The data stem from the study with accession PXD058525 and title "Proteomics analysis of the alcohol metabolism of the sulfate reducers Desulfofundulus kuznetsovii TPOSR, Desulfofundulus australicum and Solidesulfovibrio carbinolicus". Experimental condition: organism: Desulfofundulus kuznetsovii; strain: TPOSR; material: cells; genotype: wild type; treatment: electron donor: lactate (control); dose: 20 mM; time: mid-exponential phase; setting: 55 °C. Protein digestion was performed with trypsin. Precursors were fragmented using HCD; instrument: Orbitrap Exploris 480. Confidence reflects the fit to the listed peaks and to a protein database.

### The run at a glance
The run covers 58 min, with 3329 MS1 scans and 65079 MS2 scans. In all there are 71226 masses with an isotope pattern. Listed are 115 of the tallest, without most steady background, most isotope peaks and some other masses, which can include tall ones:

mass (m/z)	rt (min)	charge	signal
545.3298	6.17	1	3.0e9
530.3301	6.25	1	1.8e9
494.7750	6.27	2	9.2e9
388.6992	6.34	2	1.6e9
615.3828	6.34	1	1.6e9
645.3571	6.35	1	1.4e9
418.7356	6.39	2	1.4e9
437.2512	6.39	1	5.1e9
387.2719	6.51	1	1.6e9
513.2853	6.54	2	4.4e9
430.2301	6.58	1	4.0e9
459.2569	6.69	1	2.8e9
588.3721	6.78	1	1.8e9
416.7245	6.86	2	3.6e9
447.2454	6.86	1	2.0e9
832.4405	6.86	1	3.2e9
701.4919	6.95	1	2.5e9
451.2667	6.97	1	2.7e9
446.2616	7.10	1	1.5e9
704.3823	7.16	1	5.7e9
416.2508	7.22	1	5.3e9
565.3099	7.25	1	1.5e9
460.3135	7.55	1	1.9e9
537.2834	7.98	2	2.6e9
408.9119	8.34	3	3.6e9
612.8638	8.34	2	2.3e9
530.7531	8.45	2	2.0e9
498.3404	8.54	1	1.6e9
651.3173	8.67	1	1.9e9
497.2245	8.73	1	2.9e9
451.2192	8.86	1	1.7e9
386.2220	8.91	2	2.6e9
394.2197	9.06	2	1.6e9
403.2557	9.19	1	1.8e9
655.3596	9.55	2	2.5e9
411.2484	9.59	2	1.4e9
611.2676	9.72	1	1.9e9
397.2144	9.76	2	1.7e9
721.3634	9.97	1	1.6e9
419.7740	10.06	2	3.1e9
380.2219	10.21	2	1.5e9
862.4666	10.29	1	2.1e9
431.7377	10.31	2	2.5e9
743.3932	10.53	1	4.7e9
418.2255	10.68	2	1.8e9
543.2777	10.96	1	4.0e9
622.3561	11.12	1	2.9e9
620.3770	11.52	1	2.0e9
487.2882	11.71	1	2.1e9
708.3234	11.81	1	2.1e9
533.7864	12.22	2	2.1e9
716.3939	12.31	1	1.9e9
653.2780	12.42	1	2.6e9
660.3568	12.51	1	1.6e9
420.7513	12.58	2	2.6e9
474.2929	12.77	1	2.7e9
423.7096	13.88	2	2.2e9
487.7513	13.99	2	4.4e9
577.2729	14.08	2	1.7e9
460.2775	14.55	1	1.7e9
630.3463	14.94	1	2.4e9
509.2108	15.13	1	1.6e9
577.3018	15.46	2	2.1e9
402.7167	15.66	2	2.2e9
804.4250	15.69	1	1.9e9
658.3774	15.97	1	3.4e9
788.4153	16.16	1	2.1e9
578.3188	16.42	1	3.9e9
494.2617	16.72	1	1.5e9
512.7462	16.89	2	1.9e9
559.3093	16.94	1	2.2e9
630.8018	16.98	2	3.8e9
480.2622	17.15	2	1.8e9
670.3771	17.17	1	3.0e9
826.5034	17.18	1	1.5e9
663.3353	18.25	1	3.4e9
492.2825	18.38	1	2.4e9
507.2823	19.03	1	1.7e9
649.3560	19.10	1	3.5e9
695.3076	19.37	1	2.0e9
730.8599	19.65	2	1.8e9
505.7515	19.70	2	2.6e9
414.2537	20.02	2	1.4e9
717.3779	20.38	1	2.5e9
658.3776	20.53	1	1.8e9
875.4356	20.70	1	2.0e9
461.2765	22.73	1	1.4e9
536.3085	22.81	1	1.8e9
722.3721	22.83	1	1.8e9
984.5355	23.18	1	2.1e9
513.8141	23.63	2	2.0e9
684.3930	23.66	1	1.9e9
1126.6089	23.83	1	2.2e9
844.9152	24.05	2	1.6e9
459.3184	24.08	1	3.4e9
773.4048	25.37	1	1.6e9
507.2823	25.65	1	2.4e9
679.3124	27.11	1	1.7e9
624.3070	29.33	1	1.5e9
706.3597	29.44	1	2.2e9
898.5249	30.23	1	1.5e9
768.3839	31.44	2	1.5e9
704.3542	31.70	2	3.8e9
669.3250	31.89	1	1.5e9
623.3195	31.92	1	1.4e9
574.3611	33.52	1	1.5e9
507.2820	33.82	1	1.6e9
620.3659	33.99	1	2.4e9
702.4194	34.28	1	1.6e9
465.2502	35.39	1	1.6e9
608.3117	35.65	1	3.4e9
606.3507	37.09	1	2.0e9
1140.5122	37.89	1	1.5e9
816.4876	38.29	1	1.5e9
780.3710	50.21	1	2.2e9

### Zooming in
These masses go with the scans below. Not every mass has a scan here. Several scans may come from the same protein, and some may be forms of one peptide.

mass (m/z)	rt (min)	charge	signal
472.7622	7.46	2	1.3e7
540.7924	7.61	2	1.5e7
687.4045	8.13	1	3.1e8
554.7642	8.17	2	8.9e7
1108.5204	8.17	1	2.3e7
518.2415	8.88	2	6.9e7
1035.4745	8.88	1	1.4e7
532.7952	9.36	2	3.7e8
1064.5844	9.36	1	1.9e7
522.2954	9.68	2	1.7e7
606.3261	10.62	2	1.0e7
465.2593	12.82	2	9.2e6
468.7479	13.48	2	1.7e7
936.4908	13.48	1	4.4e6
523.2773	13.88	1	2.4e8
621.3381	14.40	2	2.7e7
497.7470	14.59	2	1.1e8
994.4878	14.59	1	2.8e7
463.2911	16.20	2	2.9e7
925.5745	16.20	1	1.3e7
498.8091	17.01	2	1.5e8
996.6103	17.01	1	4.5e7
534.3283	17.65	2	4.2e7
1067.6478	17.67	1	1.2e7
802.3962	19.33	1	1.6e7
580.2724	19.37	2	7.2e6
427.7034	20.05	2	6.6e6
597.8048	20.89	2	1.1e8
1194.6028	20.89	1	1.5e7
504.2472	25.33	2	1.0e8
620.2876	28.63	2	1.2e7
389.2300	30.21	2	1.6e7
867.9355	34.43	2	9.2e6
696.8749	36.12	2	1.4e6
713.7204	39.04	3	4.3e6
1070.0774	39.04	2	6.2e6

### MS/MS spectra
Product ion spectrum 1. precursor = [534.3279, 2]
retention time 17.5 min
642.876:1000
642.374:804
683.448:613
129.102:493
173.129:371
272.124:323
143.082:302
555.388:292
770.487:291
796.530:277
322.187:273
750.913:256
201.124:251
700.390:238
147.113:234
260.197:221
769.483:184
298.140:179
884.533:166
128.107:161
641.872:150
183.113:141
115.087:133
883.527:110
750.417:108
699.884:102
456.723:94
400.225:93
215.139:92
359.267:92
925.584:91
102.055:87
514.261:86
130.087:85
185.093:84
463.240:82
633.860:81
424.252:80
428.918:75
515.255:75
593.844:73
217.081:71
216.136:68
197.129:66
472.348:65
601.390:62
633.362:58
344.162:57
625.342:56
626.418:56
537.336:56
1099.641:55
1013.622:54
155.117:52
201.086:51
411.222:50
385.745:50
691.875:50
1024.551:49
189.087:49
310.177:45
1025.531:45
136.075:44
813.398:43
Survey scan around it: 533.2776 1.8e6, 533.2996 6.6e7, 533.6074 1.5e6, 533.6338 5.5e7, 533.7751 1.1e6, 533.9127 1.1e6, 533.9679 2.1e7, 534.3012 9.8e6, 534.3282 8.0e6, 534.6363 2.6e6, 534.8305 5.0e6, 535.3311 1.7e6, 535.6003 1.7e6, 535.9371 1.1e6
Peak annotations: {"147.113": "y1 +K", "260.197": "y2 +I", "359.267": "y3 +V", "555.388": "y5 +PV", "626.418": "y6 +A", "683.448": "y7 +G", "796.530": "y8 +I", "143.082": "b2 +AA", "272.124": "b3 +E", "129.102": "y1-18", "130.087": "y1-17", "115.087": "a2", "102.055": "Imm-E"}
Best match: AAEIGAPVVIK
Reliability: 0.99
Source protein: Succinate--CoA ligase [ADP-forming] subunit beta (sucC, A0A1M6BK30, Desulfofundulus thermosubterraneus)

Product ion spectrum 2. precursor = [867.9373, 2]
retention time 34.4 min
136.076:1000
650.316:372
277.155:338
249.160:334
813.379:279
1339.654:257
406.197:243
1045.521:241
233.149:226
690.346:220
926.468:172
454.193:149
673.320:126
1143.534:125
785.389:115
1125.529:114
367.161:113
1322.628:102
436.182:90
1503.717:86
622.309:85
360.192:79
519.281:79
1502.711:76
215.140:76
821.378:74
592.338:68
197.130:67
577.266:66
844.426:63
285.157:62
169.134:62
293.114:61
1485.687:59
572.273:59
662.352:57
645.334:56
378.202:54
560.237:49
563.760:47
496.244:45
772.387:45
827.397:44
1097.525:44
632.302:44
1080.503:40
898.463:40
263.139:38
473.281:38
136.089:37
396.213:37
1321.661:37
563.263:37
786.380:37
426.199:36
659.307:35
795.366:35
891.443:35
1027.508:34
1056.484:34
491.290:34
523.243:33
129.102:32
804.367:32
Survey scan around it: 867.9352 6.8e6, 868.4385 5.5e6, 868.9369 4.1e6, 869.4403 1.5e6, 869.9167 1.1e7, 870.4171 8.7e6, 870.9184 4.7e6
Peak annotations: {"233.149": "y2 +IT", "396.213": "y3 +Y", "592.338": "y5 +PV", "891.443": "y8 +PDS", "1045.521": "y10 +PG", "277.155": "b2 +IY", "406.197": "b3 +E", "519.281": "b4 +I", "690.346": "b6 +GN", "844.426": "b8 +PG", "1143.534": "b11 +PDS", "1339.654": "b13 +PV", "1502.711": "b14 +Y", "215.140": "y2-18", "1027.508": "y10-18", "673.320": "b6-17", "827.397": "b8-17", "1125.529": "b11-18", "1322.628": "b13-17", "1485.687": "b14-17", "249.160": "a2", "378.202": "a3", "491.290": "a4", "662.352": "a6", "169.134": "int PV-28", "197.130": "int PV", "263.139": "int VY", "285.157": "int IGN", "293.114": "int YE", "360.192": "int PVY", "367.161": "int PGPD", "454.193": "int PGPDS", "496.244": "int PDSPV", "659.307": "int PDSPVY", "136.076": "Imm-Y", "1503.717": "b14 13C"}
Best match: IYEIGNPGPDSPVYIT
Reliability: 0.99
Source protein: CO-methylating acetyl-CoA synthase corrinoid iron-sulfur protein large subunit (SAMN02745219_00979, A0A1M6DNA6, Desulfofundulus thermosubterraneus)

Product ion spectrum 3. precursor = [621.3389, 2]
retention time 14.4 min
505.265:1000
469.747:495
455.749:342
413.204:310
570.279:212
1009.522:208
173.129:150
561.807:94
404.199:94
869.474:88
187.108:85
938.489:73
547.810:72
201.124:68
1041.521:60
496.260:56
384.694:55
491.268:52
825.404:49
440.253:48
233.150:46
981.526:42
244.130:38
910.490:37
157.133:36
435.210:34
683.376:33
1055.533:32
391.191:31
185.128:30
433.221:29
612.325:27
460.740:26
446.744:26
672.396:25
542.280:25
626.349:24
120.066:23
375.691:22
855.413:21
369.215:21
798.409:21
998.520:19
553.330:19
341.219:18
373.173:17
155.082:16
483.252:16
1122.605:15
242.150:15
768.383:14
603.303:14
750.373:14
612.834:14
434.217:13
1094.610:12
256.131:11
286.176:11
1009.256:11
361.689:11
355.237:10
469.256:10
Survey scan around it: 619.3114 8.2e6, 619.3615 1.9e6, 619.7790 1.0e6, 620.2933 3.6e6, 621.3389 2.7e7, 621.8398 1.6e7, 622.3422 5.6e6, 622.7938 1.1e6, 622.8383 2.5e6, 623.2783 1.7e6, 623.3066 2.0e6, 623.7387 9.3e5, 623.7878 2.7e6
Peak annotations: {"120.066": "y1 +T", "233.150": "y2 +I", "672.396": "y7", "433.221": "b3 +RFE", "570.279": "b4 +H", "768.383": "b6 +PT", "384.694": "b6(2+)", "825.404": "b7 +G", "413.204": "b7(2+)", "938.489": "b8 +I", "469.747": "b8(2+)", "1009.522": "b9 +A", "505.265": "b9(2+)", "1122.605": "b10 +I", "561.807": "b10(2+)", "286.176": "y3-18", "750.373": "b6-18", "375.691": "b6-18(2+)", "404.199": "b7-18(2+)", "460.740": "b8-18(2+)", "496.260": "b9-18(2+)", "542.280": "a4", "910.490": "a8", "981.526": "a9", "1094.610": "a10", "157.133": "int IA-28", "185.128": "int IA", "242.150": "int GIA", "256.131": "int PTG", "355.237": "int GIAI", "369.215": "int PTGI", "440.253": "int PTGIA"}
Best match: RFEHPTGIAIT
Reliability: 0.90
Runners-up: REFHPTGIAIT, 0.10
The order of two neighbouring residues is in doubt.
Source protein: CO-methylating acetyl-CoA synthase corrinoid iron-sulfur protein large subunit (SAMN02745219_00979, A0A1M6DNA6, Desulfofundulus thermosubterraneus)

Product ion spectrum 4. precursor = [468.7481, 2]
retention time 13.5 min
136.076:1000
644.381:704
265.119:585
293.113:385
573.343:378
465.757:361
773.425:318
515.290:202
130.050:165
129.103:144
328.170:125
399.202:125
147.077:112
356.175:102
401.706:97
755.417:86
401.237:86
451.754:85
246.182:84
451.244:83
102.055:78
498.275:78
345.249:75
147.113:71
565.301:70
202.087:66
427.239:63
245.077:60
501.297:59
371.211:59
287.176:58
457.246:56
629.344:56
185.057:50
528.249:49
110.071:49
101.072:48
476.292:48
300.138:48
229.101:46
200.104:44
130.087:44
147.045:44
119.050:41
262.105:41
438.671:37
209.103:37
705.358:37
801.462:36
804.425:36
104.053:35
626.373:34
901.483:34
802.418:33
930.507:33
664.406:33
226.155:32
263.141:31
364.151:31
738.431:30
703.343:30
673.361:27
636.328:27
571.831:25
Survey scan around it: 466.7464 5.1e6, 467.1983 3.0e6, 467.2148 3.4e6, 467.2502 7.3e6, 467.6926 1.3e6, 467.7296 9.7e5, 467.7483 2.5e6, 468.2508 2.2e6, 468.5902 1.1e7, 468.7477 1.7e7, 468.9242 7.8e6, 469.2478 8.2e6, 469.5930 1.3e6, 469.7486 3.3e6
Peak annotations: {"147.113": "y1 +K", "246.182": "y2 +V", "345.249": "y3 +V", "476.292": "y4 +M", "573.343": "y5 +P", "287.176": "y5(2+)", "644.381": "y6 +A", "773.425": "y7 +E", "293.113": "b2 +YE", "364.151": "b3 +A", "129.103": "y1-18", "130.087": "y1-17", "755.417": "y7-18", "265.119": "a2", "229.101": "int PM", "300.138": "int APM", "328.170": "int PMV", "427.239": "int PMVV", "102.055": "Imm-E", "104.053": "Imm-M", "136.076": "Imm-Y"}
Best match: YEAPMVVK
Reliability: 0.99
Source protein: CO-methylating acetyl-CoA synthase corrinoid iron-sulfur protein large subunit (SAMN02745219_00979, A0A1M6DNA6, Desulfofundulus thermosubterraneus)

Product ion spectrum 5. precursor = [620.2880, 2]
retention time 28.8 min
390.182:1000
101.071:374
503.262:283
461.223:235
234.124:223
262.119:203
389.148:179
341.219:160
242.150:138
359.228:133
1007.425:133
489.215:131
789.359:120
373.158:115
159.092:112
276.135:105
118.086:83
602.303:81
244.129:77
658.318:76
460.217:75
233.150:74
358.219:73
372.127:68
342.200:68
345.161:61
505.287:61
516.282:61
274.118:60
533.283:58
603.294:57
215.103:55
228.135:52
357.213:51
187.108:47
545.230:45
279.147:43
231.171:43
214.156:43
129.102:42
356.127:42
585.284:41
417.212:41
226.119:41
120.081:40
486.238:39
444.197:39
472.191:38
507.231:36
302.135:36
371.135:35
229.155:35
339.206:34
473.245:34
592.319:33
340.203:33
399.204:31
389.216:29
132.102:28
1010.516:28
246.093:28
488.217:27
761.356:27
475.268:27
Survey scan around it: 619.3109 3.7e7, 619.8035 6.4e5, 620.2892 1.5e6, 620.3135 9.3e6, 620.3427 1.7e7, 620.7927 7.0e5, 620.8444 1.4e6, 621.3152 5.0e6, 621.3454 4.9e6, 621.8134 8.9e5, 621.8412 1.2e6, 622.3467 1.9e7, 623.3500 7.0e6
Peak annotations: none
Best match: unassigned

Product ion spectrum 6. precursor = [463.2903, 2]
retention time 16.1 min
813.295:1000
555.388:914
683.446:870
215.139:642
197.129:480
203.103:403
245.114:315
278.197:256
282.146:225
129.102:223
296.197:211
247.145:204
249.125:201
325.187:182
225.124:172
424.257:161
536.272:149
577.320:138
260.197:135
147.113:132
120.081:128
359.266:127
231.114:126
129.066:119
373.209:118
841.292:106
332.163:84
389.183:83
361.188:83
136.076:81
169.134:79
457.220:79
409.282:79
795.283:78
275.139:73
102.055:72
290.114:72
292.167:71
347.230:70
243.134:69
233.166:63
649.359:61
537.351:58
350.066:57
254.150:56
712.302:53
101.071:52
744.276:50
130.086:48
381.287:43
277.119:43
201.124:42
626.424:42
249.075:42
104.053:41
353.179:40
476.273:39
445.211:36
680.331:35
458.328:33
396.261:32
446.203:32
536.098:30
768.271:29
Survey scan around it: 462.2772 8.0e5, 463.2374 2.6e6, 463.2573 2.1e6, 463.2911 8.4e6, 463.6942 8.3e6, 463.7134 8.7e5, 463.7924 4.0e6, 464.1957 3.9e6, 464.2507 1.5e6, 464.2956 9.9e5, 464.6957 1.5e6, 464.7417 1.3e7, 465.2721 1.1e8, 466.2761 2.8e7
Relative to scan 1, the neutral mass is about 142.08 Da lighter. Shared peaks include scan 1's y1, y2, y3, y5, y6 and y7.
Peak annotations: {"147.113": "y1 +K", "260.197": "y2 +I", "359.266": "y3 +V", "555.388": "y5 +PV", "278.197": "y5(2+)", "626.424": "y6 +A", "683.446": "y7 +G", "243.134": "b2 +EI", "129.102": "y1-18", "130.086": "y1-17", "225.124": "b2-18", "282.146": "b3-18", "353.179": "b4-18", "102.055": "a1", "215.139": "a2", "296.197": "int PVV", "325.187": "int GAPV", "409.282": "int PVVI"}
Best match: EIGAPVVIK
Reliability: 0.99
Source protein: Succinate--CoA ligase [ADP-forming] subunit beta (sucC, A0A1M6BK30, Desulfofundulus thermosubterraneus)

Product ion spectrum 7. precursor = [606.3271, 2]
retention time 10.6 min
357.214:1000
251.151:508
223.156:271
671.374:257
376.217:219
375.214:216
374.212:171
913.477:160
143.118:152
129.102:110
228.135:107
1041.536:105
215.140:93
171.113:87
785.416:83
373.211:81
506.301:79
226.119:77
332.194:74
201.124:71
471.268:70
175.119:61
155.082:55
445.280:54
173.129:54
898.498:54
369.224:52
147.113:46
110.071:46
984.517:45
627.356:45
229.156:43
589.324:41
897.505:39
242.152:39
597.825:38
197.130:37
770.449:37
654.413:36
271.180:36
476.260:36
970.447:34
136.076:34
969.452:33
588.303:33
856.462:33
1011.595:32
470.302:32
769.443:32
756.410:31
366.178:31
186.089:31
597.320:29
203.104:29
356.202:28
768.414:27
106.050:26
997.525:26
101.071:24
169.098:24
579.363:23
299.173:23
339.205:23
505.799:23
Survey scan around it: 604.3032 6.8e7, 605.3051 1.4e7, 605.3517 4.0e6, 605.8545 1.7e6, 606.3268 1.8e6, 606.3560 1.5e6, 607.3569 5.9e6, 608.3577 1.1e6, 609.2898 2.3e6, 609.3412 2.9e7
Peak annotations: {"147.113": "y1 +K", "332.194": "y3 +GQ", "445.280": "y4 +I", "671.374": "y6 +PE", "785.416": "y7 +N", "856.462": "y8 +A", "913.477": "y9 +G", "984.517": "y10 +A", "1041.536": "y11 +G", "171.113": "b2 +GL", "228.135": "b3 +G", "299.173": "b4 +A", "129.102": "y1-18", "143.118": "a2", "271.180": "a4", "597.320": "precursor-18(2+)", "186.089": "int GAG", "242.152": "int LGA", "101.071": "Imm-Q", "597.825": "precursor-18(2+) 13C"}
Best match: GLGAGANPEIGQK
Reliability: 0.99
Source protein: Cell division protein FtsZ (ftsZ, A0A1M6CE60, Desulfofundulus thermosubterraneus)

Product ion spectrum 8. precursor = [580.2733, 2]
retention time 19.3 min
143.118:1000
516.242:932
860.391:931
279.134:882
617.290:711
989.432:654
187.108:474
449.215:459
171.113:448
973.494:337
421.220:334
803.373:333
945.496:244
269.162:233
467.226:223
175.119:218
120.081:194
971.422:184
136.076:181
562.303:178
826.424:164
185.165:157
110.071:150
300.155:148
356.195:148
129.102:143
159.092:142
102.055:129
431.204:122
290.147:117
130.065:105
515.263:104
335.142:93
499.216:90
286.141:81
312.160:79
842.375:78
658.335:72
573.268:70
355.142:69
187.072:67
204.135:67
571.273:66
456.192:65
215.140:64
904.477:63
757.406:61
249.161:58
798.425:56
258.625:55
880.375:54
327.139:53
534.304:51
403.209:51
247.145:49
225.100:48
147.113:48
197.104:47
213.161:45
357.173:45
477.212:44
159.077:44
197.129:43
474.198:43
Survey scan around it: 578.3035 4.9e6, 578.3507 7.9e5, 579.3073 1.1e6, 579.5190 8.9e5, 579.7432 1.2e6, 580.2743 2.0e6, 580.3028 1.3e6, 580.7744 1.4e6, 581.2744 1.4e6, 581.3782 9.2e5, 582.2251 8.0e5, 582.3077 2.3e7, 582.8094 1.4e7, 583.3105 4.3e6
Peak annotations: {"175.119": "y1 +R", "290.147": "y2 +D", "516.242": "y4 +PE", "617.290": "y5 +T", "803.373": "y6 +W", "860.391": "y7 +G", "989.432": "y8 +E", "171.113": "b2 +GI", "300.155": "b3 +E", "357.173": "b4 +G", "499.216": "y4-17", "842.375": "y7-18", "971.422": "y8-18", "143.118": "a2", "571.273": "precursor-18(2+)", "159.077": "int EG-28", "187.072": "int EG", "474.198": "int EGWT", "102.055": "Imm-E", "159.092": "Imm-W"}
Best match: GIEGWTPEDR
Reliability: 0.99
Source protein: Subtilase family protein (SAMN02745218_00643, A0A1M4VEK0, Desulfofundulus australicus)

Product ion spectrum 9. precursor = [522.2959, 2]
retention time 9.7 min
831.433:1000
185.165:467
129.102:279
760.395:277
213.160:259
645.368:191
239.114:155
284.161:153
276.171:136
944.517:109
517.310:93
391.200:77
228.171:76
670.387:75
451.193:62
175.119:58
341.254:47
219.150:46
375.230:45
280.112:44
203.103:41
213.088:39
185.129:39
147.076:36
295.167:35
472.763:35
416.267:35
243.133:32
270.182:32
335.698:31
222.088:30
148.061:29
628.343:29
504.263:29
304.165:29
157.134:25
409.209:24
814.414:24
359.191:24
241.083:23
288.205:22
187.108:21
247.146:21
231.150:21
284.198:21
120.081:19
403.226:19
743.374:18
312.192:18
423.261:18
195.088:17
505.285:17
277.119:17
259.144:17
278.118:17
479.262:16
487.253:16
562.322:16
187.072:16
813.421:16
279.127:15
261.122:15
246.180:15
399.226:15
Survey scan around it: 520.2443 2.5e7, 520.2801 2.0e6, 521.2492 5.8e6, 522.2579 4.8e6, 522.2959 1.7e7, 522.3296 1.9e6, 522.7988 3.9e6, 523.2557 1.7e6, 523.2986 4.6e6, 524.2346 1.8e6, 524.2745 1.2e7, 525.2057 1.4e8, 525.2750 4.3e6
Peak annotations: {"175.119": "y1 +R", "288.205": "y2 +I", "416.267": "y3 +Q", "517.310": "y4 +T", "645.368": "y5 +Q", "760.395": "y6 +D", "831.433": "y7 +A", "944.517": "y8 +L", "472.763": "y8(2+)", "213.160": "b2 +VL", "284.198": "b3 +A", "399.226": "b4 +D", "628.343": "y5-17", "743.374": "y6-17", "813.421": "y7-18", "814.414": "y7-17", "185.165": "a2", "157.134": "int LA-28", "185.129": "int LA", "187.072": "int AD"}
Best match: VLADQTQIR
Reliability: 0.99
Source protein: CO-methylating acetyl-CoA synthase corrinoid iron-sulfur protein large subunit (SAMN02745219_00979, A0A1M6DNA6, Desulfofundulus thermosubterraneus)

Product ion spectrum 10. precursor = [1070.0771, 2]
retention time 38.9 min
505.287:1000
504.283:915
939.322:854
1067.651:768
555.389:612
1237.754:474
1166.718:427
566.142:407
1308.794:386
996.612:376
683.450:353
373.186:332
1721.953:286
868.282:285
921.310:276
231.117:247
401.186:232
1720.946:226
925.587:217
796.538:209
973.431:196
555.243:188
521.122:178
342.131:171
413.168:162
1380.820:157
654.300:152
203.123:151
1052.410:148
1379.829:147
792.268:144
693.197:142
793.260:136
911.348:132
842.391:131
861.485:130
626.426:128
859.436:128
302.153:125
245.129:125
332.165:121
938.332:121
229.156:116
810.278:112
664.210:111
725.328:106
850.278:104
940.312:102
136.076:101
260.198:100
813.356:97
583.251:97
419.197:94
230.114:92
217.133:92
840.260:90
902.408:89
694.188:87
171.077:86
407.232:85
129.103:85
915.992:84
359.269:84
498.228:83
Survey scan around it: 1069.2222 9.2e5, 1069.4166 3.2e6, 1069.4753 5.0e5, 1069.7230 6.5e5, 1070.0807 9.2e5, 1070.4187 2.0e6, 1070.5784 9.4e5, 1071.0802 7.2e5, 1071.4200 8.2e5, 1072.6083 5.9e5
Relative to scan 1, this peptide measures about 1071.50 Da heavier. Recurring here: scan 1's y2, y3, y5, y6, y7 and y8.
Peak annotations: {"260.198": "y2 +IK", "359.269": "y3 +V", "555.389": "y5 +PV", "626.426": "y6 +A", "683.450": "y7 +G", "796.538": "y8 +I", "925.587": "y9 +E", "996.612": "y10 +A", "1067.651": "y11 +A", "1166.718": "y12 +V", "1237.754": "y13 +A", "1308.794": "y14 +A", "1379.829": "y15 +A", "1720.946": "y18 +PDE", "231.117": "b2 +MV", "332.165": "b3 +T", "419.197": "b4 +S", "973.431": "b10", "129.103": "y1-18", "401.186": "b4-18", "813.356": "b8-18", "203.123": "a2", "342.131": "int PDE", "413.168": "int PDEA", "555.243": "int PDEAAA", "1380.820": "y15 13C", "1721.953": "y18 13C"}
Best match: MVTSPDEAAAVAAEIGAPVVIK
Reliability: 0.99
Source protein: Succinate--CoA ligase [ADP-forming] subunit beta (sucC, A0A1M6BK30, Desulfofundulus thermosubterraneus)

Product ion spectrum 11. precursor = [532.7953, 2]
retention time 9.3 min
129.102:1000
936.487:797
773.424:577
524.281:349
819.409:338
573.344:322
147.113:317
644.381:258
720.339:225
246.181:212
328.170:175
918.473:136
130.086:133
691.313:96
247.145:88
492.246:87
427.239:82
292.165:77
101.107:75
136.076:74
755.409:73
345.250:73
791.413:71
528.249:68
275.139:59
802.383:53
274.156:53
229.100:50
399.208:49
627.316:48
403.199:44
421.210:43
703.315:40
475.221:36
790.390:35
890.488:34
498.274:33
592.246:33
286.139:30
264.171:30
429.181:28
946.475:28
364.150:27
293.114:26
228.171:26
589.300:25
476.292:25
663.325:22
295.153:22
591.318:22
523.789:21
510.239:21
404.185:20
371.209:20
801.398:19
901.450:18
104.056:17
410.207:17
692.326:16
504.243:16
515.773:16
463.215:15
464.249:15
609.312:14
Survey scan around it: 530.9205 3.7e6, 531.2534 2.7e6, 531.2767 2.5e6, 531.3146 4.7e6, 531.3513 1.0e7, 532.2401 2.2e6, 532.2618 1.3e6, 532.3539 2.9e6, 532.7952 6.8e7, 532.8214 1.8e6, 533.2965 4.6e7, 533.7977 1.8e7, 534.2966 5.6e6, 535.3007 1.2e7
Relative to scan 4, this peptide measures about 128.09 Da heavier. The peaks in common include scan 4's y1, y2, y3, y4, y5, y6 and y7. Shifted by that mass: scan 4's b2 to 421.210 (b3 here), b3 to 492.246 (b4 here).
Peak annotations: {"147.113": "y1 +K", "246.181": "y2 +V", "345.250": "y3 +V", "476.292": "y4 +M", "573.344": "y5 +P", "644.381": "y6 +A", "773.424": "y7 +E", "936.487": "y8 +Y", "292.165": "b2 +KY", "421.210": "b3 +E", "492.246": "b4 +A", "589.300": "b5 +P", "295.153": "b5(2+)", "720.339": "b6 +M", "819.409": "b7 +V", "410.207": "b7(2+)", "918.473": "b8 +V", "129.102": "y1-18", "130.086": "y1-17", "228.171": "y2-18", "755.409": "y7-18", "274.156": "b2-18", "275.139": "b2-17", "403.199": "b3-18", "404.185": "b3-17", "475.221": "b4-17", "703.315": "b6-17", "801.398": "b7-18", "802.383": "b7-17", "901.450": "b8-17", "101.107": "a1", "264.171": "a2", "464.249": "a4", "791.413": "a7", "523.789": "precursor-18(2+)", "524.281": "precursor-17(2+)", "229.100": "int PM", "293.114": "int YE", "328.170": "int PMV", "364.150": "int YEA", "399.208": "int APMV", "427.239": "int PMVV", "429.181": "int EAPM", "136.076": "Imm-Y"}
Best match: KYEAPMVVK
Reliability: 0.99
Source protein: CO-methylating acetyl-CoA synthase corrinoid iron-sulfur protein large subunit (SAMN02745219_00979, A0A1M6DNA6, Desulfofundulus thermosubterraneus)

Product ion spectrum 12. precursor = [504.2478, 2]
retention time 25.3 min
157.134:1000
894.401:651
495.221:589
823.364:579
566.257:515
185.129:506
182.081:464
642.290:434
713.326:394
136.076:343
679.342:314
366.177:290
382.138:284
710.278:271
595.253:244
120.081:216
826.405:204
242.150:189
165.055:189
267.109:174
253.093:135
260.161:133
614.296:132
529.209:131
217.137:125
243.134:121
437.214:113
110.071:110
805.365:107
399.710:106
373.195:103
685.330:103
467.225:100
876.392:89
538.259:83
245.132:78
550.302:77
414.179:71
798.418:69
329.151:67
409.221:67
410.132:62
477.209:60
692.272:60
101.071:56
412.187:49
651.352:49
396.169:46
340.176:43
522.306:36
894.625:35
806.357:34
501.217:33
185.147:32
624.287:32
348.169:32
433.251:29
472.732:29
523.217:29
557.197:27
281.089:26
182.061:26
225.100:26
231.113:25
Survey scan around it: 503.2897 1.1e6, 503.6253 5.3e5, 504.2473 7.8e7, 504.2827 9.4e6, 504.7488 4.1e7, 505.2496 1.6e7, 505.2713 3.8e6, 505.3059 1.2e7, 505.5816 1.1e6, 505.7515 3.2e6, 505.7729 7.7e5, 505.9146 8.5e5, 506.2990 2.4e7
Peak annotations: {"182.081": "y1 +Y", "329.151": "y2 +F", "595.253": "y4 +HE", "710.278": "y5 +D", "823.364": "y6 +I", "412.187": "y6(2+)", "894.401": "y7 +A", "185.129": "b2 +LA", "550.302": "b5 +IDH", "679.342": "b6 +E", "340.176": "b6(2+)", "826.405": "b7 +F", "692.272": "y5-18", "876.392": "y7-18", "157.134": "a2", "522.306": "a5", "651.352": "a6", "798.418": "a7", "225.100": "int DH-28", "253.093": "int DH", "267.109": "int HE", "366.177": "int IDH", "382.138": "int DHE", "396.169": "int HEF-18", "414.179": "int HEF", "437.214": "int AIDH", "495.221": "int IDHE", "529.209": "int DHEF", "110.071": "Imm-H", "120.081": "Imm-F", "136.076": "Imm-Y"}
Best match: LAIDHEFY
Reliability: 0.99
Source protein: Succinate--CoA ligase [ADP-forming] subunit beta (sucC, A0A1M6BK30, Desulfofundulus thermosubterraneus)

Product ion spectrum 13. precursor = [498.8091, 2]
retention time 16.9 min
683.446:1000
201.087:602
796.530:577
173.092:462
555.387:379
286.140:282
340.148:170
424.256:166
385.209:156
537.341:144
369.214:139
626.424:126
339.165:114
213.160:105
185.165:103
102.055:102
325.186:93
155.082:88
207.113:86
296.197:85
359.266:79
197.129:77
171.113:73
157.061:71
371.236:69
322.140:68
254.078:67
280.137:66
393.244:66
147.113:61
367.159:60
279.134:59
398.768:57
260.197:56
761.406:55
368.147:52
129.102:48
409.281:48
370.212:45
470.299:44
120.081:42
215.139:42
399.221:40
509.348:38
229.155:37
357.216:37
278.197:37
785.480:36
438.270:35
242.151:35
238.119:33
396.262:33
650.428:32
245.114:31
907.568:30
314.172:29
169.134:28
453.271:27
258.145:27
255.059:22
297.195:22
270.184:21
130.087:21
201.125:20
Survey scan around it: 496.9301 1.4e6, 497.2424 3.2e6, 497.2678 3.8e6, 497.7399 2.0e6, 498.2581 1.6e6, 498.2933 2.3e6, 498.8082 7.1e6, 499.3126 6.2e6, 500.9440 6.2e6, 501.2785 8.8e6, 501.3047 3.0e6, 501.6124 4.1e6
Compared with scan 1, the neutral mass is about 71.04 Da lighter. Shared peaks include scan 1's y1, y2, y3, y5, y6, y7 and y8. Moved by the same mass: scan 1's b3 to 201.087 (b2 here).
Peak annotations: {"147.113": "y1 +K", "260.197": "y2 +I", "359.266": "y3 +V", "555.387": "y5 +PV", "278.197": "y5(2+)", "626.424": "y6 +A", "683.446": "y7 +G", "796.530": "y8 +I", "398.768": "y8(2+)", "201.087": "b2 +AE", "314.172": "b3 +I", "129.102": "y1-18", "130.087": "y1-17", "907.568": "y9-18", "173.092": "a2", "169.134": "int PV-28", "171.113": "int IG", "185.165": "int VI-28", "197.129": "int PV", "213.160": "int VI", "242.151": "int IGA", "296.197": "int PVV", "325.186": "int GAPV", "409.281": "int PVVI", "102.055": "Imm-E"}
Best match: AEIGAPVVIK
Reliability: 0.99
Source protein: Succinate--CoA ligase [ADP-forming] subunit beta (sucC, A0A1M6BK30, Desulfofundulus thermosubterraneus)

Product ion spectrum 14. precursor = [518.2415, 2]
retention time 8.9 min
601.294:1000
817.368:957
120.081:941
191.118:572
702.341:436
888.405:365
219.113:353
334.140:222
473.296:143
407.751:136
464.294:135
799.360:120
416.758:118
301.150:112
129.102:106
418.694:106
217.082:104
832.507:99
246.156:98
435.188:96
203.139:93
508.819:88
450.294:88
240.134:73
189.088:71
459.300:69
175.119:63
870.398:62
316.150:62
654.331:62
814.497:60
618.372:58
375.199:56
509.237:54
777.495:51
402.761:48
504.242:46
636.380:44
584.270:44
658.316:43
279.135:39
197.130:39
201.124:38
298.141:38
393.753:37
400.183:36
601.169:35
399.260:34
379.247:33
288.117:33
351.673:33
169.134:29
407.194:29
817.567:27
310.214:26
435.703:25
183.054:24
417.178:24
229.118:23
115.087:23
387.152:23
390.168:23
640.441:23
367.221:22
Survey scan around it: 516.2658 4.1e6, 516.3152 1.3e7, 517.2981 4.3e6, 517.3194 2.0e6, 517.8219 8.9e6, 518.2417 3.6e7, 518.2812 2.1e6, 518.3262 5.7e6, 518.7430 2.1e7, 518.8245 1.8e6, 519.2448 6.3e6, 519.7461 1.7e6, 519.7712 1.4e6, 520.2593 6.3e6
Peak annotations: {"175.119": "y1 +R", "246.156": "y2 +A", "375.199": "y3 +E", "504.242": "y4 +E", "601.294": "y5 +P", "301.150": "y5(2+)", "702.341": "y6 +T", "351.673": "y6(2+)", "817.368": "y7 +D", "888.405": "y8 +A", "219.113": "b2 +FA", "334.140": "b3 +D", "435.188": "b4 +T", "584.270": "y5-17", "799.360": "y7-18", "400.183": "y7-18(2+)", "870.398": "y8-18", "435.703": "y8-18(2+)", "417.178": "b4-18", "191.118": "a2", "407.194": "a4", "509.237": "precursor-18(2+)", "189.088": "int DT-28", "217.082": "int DT", "288.117": "int ADT", "120.081": "Imm-F"}
Best match: FADTPEEAR
Reliability: 0.99
Source protein: Succinate--CoA ligase [ADP-forming] subunit beta (sucC, A0A1M6BK30, Desulfofundulus thermosubterraneus)

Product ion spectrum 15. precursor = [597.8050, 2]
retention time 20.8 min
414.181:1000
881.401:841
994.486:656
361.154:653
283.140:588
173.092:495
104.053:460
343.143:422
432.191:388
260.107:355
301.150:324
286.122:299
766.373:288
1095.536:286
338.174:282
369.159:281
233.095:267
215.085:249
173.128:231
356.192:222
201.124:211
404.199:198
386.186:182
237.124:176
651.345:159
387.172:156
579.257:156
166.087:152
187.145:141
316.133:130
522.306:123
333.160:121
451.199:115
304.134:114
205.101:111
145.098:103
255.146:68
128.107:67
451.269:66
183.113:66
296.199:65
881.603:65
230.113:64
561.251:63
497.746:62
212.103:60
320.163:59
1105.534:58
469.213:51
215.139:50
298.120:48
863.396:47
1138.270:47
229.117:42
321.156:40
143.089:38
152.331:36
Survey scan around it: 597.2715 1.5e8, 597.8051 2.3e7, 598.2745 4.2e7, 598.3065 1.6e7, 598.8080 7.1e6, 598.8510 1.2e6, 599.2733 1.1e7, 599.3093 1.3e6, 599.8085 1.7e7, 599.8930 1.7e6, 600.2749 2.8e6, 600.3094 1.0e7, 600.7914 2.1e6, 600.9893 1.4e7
Peak annotations: {"451.269": "y3 +LYR", "522.306": "y4 +A", "651.345": "y5 +E", "766.373": "y6 +D", "881.401": "y7 +D", "994.486": "y8 +I", "497.746": "y8(2+)", "1095.536": "y9 +T", "201.124": "b2 +VT", "321.156": "y2-17", "863.396": "y7-18", "183.113": "b2-18", "296.199": "b3-18", "173.128": "a2"}
Best match: VTIDDEALYR
Reliability: 0.99
Source protein: Succinate--CoA ligase [ADP-forming] subunit beta (sucC, A0A1M6BK30, Desulfofundulus thermosubterraneus)

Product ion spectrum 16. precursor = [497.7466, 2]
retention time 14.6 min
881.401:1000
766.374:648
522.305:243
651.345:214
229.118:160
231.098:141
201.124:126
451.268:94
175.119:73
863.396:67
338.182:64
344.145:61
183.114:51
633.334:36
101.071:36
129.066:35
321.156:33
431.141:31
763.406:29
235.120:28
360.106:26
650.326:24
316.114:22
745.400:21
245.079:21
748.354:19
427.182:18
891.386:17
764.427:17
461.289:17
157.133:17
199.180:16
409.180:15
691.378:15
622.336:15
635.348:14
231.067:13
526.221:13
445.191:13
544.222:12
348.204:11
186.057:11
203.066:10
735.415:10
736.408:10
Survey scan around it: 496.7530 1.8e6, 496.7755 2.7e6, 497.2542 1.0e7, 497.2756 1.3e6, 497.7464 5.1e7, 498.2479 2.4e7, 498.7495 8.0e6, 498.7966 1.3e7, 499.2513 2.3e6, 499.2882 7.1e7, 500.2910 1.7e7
Compared with scan 15, the neutral mass is about 200.12 Da lighter. Shared peaks include that scan's y3, y4, y5, y6 and y7.
Peak annotations: {"175.119": "y1 +R", "338.182": "y2 +Y", "451.268": "y3 +L", "522.305": "y4 +A", "651.345": "y5 +E", "766.374": "y6 +D", "881.401": "y7 +D", "229.118": "b2 +ID", "344.145": "b3 +D", "544.222": "b5 +EA", "321.156": "y2-17", "633.334": "y5-18", "863.396": "y7-18", "201.124": "a2", "245.079": "int DE", "316.114": "int DEA", "360.106": "int DDE", "431.141": "int DDEA"}
Best match: IDDEALYR
Reliability: 0.99
Source protein: Succinate--CoA ligase [ADP-forming] subunit beta (sucC, A0A1M6BK30, Desulfofundulus thermosubterraneus)

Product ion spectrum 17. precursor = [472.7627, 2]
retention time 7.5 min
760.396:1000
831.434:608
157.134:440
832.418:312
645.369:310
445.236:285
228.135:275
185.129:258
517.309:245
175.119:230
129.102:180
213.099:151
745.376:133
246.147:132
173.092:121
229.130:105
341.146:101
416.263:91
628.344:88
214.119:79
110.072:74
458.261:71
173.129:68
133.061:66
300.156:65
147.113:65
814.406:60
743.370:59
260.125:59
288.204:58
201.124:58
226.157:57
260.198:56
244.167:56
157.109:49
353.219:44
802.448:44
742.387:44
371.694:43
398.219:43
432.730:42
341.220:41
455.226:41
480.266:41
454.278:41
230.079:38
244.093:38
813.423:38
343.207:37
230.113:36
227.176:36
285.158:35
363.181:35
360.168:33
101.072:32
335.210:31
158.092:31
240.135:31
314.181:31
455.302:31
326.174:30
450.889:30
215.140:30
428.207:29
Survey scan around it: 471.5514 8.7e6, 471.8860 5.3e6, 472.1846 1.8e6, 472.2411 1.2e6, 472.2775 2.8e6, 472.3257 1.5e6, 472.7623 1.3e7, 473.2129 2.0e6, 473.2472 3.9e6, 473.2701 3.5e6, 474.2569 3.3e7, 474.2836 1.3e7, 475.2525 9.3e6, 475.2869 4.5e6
Relative to scan 9, this peptide measures about 99.07 Da lighter. The peaks in common include that scan's y1, y2, y3, y4, y5, y6 and y7. Shifted by that mass: that scan's b3 to 185.129 (b2 here), b4 to 300.156 (b3 here).
Peak annotations: {"175.119": "y1 +R", "288.204": "y2 +I", "416.263": "y3 +Q", "517.309": "y4 +T", "645.369": "y5 +Q", "760.396": "y6 +D", "831.434": "y7 +A", "185.129": "b2 +LA", "300.156": "b3 +D", "157.109": "y1-18", "158.092": "y1-17", "628.344": "y5-17", "314.181": "y5-18(2+)", "742.387": "y6-18", "743.370": "y6-17", "371.694": "y6-18(2+)", "813.423": "y7-18", "814.406": "y7-17", "157.134": "a2", "230.113": "int QT", "244.093": "int DQ", "101.072": "Imm-Q"}
Best match: LADQTQIR
Reliability: 0.99
Source protein: CO-methylating acetyl-CoA synthase corrinoid iron-sulfur protein large subunit (SAMN02745219_00979, A0A1M6DNA6, Desulfofundulus thermosubterraneus)

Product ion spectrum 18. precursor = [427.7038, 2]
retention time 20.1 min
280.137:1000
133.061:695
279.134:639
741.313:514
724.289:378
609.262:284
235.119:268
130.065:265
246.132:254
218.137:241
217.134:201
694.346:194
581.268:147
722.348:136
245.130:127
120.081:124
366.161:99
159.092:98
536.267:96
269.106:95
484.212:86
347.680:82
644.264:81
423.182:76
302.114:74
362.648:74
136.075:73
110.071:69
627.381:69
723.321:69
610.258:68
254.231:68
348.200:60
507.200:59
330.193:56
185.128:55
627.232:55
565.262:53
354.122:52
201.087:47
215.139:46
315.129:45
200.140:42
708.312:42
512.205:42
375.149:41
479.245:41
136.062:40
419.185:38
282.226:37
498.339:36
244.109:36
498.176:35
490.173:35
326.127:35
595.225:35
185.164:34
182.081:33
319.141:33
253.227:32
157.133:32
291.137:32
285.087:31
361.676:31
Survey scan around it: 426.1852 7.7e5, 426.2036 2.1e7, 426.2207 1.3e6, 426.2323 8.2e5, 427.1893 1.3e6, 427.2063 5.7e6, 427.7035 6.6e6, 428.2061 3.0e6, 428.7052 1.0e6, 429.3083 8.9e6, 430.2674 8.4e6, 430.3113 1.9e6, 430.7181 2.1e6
Peak annotations: {"133.061": "y1 +N", "319.141": "y2 +W", "507.200": "y4 +MG", "644.264": "y5 +H", "741.313": "y6 +P", "348.200": "b3 +IPH", "479.245": "b4 +M", "536.267": "b5 +G", "722.348": "b6 +W", "361.676": "b6(2+)", "302.114": "y2-17", "490.173": "y4-17", "627.232": "y5-17", "724.289": "y6-17", "362.648": "y6-17(2+)", "330.193": "b3-18", "694.346": "a6", "419.185": "precursor-17(2+)", "326.127": "int HMG", "366.161": "int PHM", "375.149": "int MGW", "423.182": "int PHMG", "512.205": "int HMGW", "609.262": "int PHMGW", "110.071": "Imm-H", "159.092": "Imm-W"}
Best match: IPHMGWN
Reliability: 0.99
Source protein: Imidazole glycerol phosphate synthase subunit HisH (hisH, A0A4P6HKS2, Solidesulfovibrio carbinolicus)

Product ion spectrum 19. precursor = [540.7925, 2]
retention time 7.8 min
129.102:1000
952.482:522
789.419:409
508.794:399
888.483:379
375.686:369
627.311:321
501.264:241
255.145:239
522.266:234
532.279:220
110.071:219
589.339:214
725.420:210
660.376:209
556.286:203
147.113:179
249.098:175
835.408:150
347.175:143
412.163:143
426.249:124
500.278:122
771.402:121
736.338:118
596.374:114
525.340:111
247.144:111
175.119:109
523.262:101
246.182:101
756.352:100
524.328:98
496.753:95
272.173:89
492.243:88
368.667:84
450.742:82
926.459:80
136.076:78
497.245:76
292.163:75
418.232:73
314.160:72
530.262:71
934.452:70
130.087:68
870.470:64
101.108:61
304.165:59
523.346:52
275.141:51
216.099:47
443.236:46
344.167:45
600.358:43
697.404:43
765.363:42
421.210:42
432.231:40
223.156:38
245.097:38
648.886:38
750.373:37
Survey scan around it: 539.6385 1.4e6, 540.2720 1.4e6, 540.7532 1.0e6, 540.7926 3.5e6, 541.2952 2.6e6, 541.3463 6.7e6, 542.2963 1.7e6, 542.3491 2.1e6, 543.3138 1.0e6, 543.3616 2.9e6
Compared with scan 11, this peptide measures about 15.99 Da heavier. Shared peaks include scan 11's b2, b3, b4, y1 and y2. Moved by the same mass: scan 11's b6 to 736.338, b7 to 835.408, b8 to 934.452, y5 to 589.339, y6 to 660.376.
Peak annotations: {"147.113": "y1 +K", "246.182": "y2 +V", "589.339": "y5 +PM[+15.9949]V", "660.376": "y6 +A", "789.419": "y7 +E", "952.482": "y8 +Y", "292.163": "b2 +KY", "421.210": "b3 +E", "492.243": "b4 +A", "736.338": "b6 +PM[+15.9949]", "368.667": "b6(2+)", "835.408": "b7 +V", "934.452": "b8 +V", "129.102": "y1-18", "130.087": "y1-17", "525.340": "y5-64", "596.374": "y6-64", "725.420": "y7-64", "771.402": "y7-18", "888.483": "y8-64", "275.141": "b2-17", "870.470": "b8-64", "101.108": "a1", "508.794": "precursor-64(2+)", "532.279": "precursor-17(2+)", "344.167": "int PM[+15.9949]V", "443.236": "int PM[+15.9949]VV", "136.076": "Imm-Y"}
Best match: KYEAPM[+15.9949]VVK
Reliability: 0.99
Source protein: CO-methylating acetyl-CoA synthase corrinoid iron-sulfur protein large subunit (SAMN02745219_00979, A0A1M6DNA6, Desulfofundulus thermosubterraneus)

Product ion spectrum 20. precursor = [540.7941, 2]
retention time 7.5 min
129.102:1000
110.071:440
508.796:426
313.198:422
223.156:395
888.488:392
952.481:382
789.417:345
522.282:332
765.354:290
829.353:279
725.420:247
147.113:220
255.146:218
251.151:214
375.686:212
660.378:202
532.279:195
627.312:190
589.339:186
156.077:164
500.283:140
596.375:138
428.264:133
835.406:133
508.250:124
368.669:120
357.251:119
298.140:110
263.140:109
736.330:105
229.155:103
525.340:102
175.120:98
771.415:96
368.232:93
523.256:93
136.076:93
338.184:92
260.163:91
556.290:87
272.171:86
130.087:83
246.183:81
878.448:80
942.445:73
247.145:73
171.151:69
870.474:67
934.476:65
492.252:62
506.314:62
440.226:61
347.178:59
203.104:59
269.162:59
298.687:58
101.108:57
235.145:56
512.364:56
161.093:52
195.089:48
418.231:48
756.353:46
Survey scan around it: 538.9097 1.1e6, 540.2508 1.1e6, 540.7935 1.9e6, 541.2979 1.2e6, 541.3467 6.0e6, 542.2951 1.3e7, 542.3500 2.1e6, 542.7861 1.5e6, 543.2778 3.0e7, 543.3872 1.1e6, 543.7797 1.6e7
Same precursor as scan 19 and at about the same time. The peaks in common include that scan's b6(2+), b7, y1, y2, y5, y6, y7 and y8.
Peak annotations: {"147.113": "y1 +K", "246.183": "y2 +V", "589.339": "y5 +PM[+15.9949]V", "660.378": "y6 +A", "789.417": "y7 +E", "952.481": "y8 +Y", "492.252": "b4", "736.330": "b6 +PM[+15.9949]", "368.669": "b6(2+)", "835.406": "b7 +V", "934.476": "b8 +V", "129.102": "y1-18", "130.087": "y1-17", "229.155": "y2-17", "525.340": "y5-64", "596.375": "y6-64", "725.420": "y7-64", "771.415": "y7-18", "888.488": "y8-64", "870.474": "b8-64", "101.108": "a1", "508.796": "precursor-64(2+)", "532.279": "precursor-17(2+)", "298.140": "int EAP", "136.076": "Imm-Y"}
Best match: KYEAPM[+15.9949]VVK
Reliability: 0.99
Source protein: CO-methylating acetyl-CoA synthase corrinoid iron-sulfur protein large subunit (SAMN02745219_00979, A0A1M6DNA6, Desulfofundulus thermosubterraneus)

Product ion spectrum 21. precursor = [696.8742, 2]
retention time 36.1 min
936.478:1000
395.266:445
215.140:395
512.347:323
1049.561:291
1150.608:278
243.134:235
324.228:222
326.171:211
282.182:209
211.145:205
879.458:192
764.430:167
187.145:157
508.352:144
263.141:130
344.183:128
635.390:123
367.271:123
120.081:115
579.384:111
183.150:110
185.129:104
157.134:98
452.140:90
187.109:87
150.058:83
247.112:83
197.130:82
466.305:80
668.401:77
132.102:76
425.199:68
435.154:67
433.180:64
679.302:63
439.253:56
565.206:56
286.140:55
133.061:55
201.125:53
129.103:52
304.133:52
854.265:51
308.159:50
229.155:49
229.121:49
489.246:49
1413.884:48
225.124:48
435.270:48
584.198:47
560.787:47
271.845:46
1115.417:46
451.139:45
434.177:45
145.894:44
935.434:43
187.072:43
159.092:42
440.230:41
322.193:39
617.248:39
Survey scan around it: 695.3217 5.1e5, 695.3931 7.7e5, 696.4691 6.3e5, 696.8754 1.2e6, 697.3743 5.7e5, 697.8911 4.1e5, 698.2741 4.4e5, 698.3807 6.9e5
Peak annotations: {"435.270": "y3 +LFR", "635.390": "y5 +TV", "764.430": "y6 +E", "879.458": "y7 +N[+0.9840]", "440.230": "y7(2+)", "936.478": "y8 +G", "1049.561": "y9 +L", "1150.608": "y10 +T", "243.134": "b2 +EL", "344.183": "b3 +T", "225.124": "b2-18", "326.171": "b3-18", "439.253": "b4-18", "215.140": "a2", "201.125": "int TV", "286.140": "int LGN[+0.9840]", "120.081": "Imm-F"}
Best match: ELTLGN[+0.9840]ETVLFR
Reliability: 0.99
Source protein: CO-methylating acetyl-CoA synthase corrinoid iron-sulfur protein large subunit (SAMN02745219_00979, A0A1M6DNA6, Desulfofundulus thermosubterraneus)

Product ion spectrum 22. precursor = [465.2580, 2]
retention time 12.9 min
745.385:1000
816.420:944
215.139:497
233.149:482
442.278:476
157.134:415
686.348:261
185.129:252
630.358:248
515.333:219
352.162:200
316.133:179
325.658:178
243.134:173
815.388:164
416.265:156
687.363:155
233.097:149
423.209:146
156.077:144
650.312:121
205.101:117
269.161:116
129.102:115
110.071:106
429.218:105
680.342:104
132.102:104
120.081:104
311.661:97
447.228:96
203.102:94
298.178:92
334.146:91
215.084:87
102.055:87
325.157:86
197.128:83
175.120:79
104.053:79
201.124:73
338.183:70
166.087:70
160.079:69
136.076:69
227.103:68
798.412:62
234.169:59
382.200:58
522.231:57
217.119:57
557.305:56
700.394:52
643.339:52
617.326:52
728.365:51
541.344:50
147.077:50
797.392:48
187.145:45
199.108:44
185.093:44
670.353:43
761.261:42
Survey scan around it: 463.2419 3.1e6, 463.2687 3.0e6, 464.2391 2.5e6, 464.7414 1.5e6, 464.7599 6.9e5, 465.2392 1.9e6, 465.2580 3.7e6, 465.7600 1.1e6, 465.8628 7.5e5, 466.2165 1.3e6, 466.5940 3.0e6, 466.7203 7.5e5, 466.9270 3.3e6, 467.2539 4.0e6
Peak annotations: {"147.077": "y1 +Q", "416.265": "y3 +LR", "515.333": "y4 +V", "630.358": "y5 +D", "745.385": "y6 +D", "816.420": "y7 +A", "185.129": "b2 +IA", "728.365": "y6-17", "798.412": "y7-18", "157.134": "a2"}
Best match: IADDVLRQ
Reliability: 0.99
Source protein: Cell division protein FtsZ (ftsZ, A0A1M6CE60, Desulfofundulus thermosubterraneus)

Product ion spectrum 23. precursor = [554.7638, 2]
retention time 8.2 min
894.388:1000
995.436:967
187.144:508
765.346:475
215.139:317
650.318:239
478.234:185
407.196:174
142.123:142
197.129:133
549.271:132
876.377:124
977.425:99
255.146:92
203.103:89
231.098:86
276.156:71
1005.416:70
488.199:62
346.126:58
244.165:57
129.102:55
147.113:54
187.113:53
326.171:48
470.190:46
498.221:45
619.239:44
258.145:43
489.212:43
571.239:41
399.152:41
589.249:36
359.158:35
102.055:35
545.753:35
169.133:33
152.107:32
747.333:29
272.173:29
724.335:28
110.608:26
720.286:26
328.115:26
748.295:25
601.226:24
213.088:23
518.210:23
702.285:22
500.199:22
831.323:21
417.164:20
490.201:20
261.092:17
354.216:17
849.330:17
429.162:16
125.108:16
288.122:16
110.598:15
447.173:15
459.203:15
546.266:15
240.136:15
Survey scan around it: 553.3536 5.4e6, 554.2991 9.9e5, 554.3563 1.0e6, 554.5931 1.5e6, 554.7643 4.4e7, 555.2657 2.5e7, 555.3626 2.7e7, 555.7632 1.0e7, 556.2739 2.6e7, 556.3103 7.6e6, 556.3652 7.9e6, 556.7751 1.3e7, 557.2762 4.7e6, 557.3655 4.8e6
Peak annotations: {"147.113": "y1 +K", "276.156": "y2 +E", "407.196": "y3 +M", "478.234": "y4 +A", "549.271": "y5 +A", "650.318": "y6 +T", "765.346": "y7 +D", "894.388": "y8 +E", "995.436": "y9 +T", "498.221": "y9(2+)", "215.139": "b2 +IT", "129.102": "y1-18", "258.145": "y2-18", "747.333": "y7-18", "876.377": "y8-18", "977.425": "y9-18", "489.212": "y9-18(2+)", "197.129": "b2-18", "326.171": "b3-18", "187.144": "a2", "203.103": "int TE-28", "213.088": "int TE-18", "231.098": "int TE", "261.092": "int ME", "288.122": "int DTA", "328.115": "int TED-18", "346.126": "int TED", "359.158": "int DTAA", "417.164": "int EDTA", "447.173": "int TEDT", "102.055": "Imm-E"}
Best match: ITEDTAAMEK
Reliability: 0.99
Source protein: a variant or close relative of CO-methylating acetyl-CoA synthase corrinoid iron-sulfur protein large subunit (SAMN02745219_00979, A0A1M6DNA6, Desulfofundulus thermosubterraneus)

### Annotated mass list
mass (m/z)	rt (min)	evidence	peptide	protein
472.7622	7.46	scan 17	LADQTQIR	CO-methylating acetyl-CoA synthase corrinoid iron-sulfur protein large subunit (A0A1M6DNA6)
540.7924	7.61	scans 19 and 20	KYEAPM[+15.9949]VVK	CO-methylating acetyl-CoA synthase corrinoid iron-sulfur protein large subunit (A0A1M6DNA6)
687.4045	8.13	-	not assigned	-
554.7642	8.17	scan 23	ITEDTAAMEK	a variant or close relative of CO-methylating acetyl-CoA synthase corrinoid iron-sulfur protein large subunit (A0A1M6DNA6)
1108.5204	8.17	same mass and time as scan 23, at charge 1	ITEDTAAMEK	a variant or close relative of CO-methylating acetyl-CoA synthase corrinoid iron-sulfur protein large subunit (A0A1M6DNA6)
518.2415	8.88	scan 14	FADTPEEAR	sucC
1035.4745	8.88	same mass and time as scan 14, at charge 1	FADTPEEAR	sucC
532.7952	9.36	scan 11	KYEAPMVVK	CO-methylating acetyl-CoA synthase corrinoid iron-sulfur protein large subunit (A0A1M6DNA6)
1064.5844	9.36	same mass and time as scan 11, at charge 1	KYEAPMVVK	CO-methylating acetyl-CoA synthase corrinoid iron-sulfur protein large subunit (A0A1M6DNA6)
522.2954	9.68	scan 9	VLADQTQIR	CO-methylating acetyl-CoA synthase corrinoid iron-sulfur protein large subunit (A0A1M6DNA6)
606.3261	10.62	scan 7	GLGAGANPEIGQK	ftsZ
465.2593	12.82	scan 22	IADDVLRQ	ftsZ
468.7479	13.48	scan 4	YEAPMVVK	CO-methylating acetyl-CoA synthase corrinoid iron-sulfur protein large subunit (A0A1M6DNA6)
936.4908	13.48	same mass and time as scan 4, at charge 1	YEAPMVVK	CO-methylating acetyl-CoA synthase corrinoid iron-sulfur protein large subunit (A0A1M6DNA6)
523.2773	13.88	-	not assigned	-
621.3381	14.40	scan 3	RFEHPTGIAIT	CO-methylating acetyl-CoA synthase corrinoid iron-sulfur protein large subunit (A0A1M6DNA6)
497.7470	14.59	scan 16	IDDEALYR	sucC
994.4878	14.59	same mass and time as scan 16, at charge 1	IDDEALYR	sucC
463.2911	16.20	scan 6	EIGAPVVIK	sucC
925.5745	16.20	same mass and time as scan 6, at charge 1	EIGAPVVIK	sucC
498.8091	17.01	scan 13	AEIGAPVVIK	sucC
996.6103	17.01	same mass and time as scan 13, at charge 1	AEIGAPVVIK	sucC
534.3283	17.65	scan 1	AAEIGAPVVIK	sucC
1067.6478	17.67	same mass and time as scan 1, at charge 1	AAEIGAPVVIK	sucC
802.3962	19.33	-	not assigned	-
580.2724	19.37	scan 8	GIEGWTPEDR	Subtilase family protein (A0A1M4VEK0)
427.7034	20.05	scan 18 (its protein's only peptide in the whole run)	IPHMGWN	hisH (rests on one peptide)
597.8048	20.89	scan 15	VTIDDEALYR	sucC
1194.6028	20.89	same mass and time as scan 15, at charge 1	VTIDDEALYR	sucC
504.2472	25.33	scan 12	LAIDHEFY	sucC
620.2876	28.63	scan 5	not assigned	-
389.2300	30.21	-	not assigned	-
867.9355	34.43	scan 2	IYEIGNPGPDSPVYIT	CO-methylating acetyl-CoA synthase corrinoid iron-sulfur protein large subunit (A0A1M6DNA6)
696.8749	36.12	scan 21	ELTLGN[+0.9840]ETVLFR	CO-methylating acetyl-CoA synthase corrinoid iron-sulfur protein large subunit (A0A1M6DNA6)
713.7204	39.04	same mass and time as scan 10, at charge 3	MVTSPDEAAAVAAEIGAPVVIK	sucC
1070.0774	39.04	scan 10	MVTSPDEAAAVAAEIGAPVVIK	sucC

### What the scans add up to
- Scans 1, 6, 10, 12, 13, 14, 15 and 16: 8 peptides of Succinate--CoA ligase [ADP-forming] subunit beta (sucC, A0A1M6BK30, Desulfofundulus thermosubterraneus). These scans cover residues 24-45, 61-69, 94-101 and 204-213 of its 371 residues.
- Scans 2, 3, 4, 9, 11, 17, 19, 20, 21 and 23: 8 peptides of CO-methylating acetyl-CoA synthase corrinoid iron-sulfur protein large subunit (SAMN02745219_00979, A0A1M6DNA6, Desulfofundulus thermosubterraneus) or of its close relatives.
- Scans 7 and 22: 2 peptides of Cell division protein FtsZ (ftsZ, A0A1M6CE60, Desulfofundulus thermosubterraneus). These scans cover residues 68-80 and 185-192 of its 350 residues.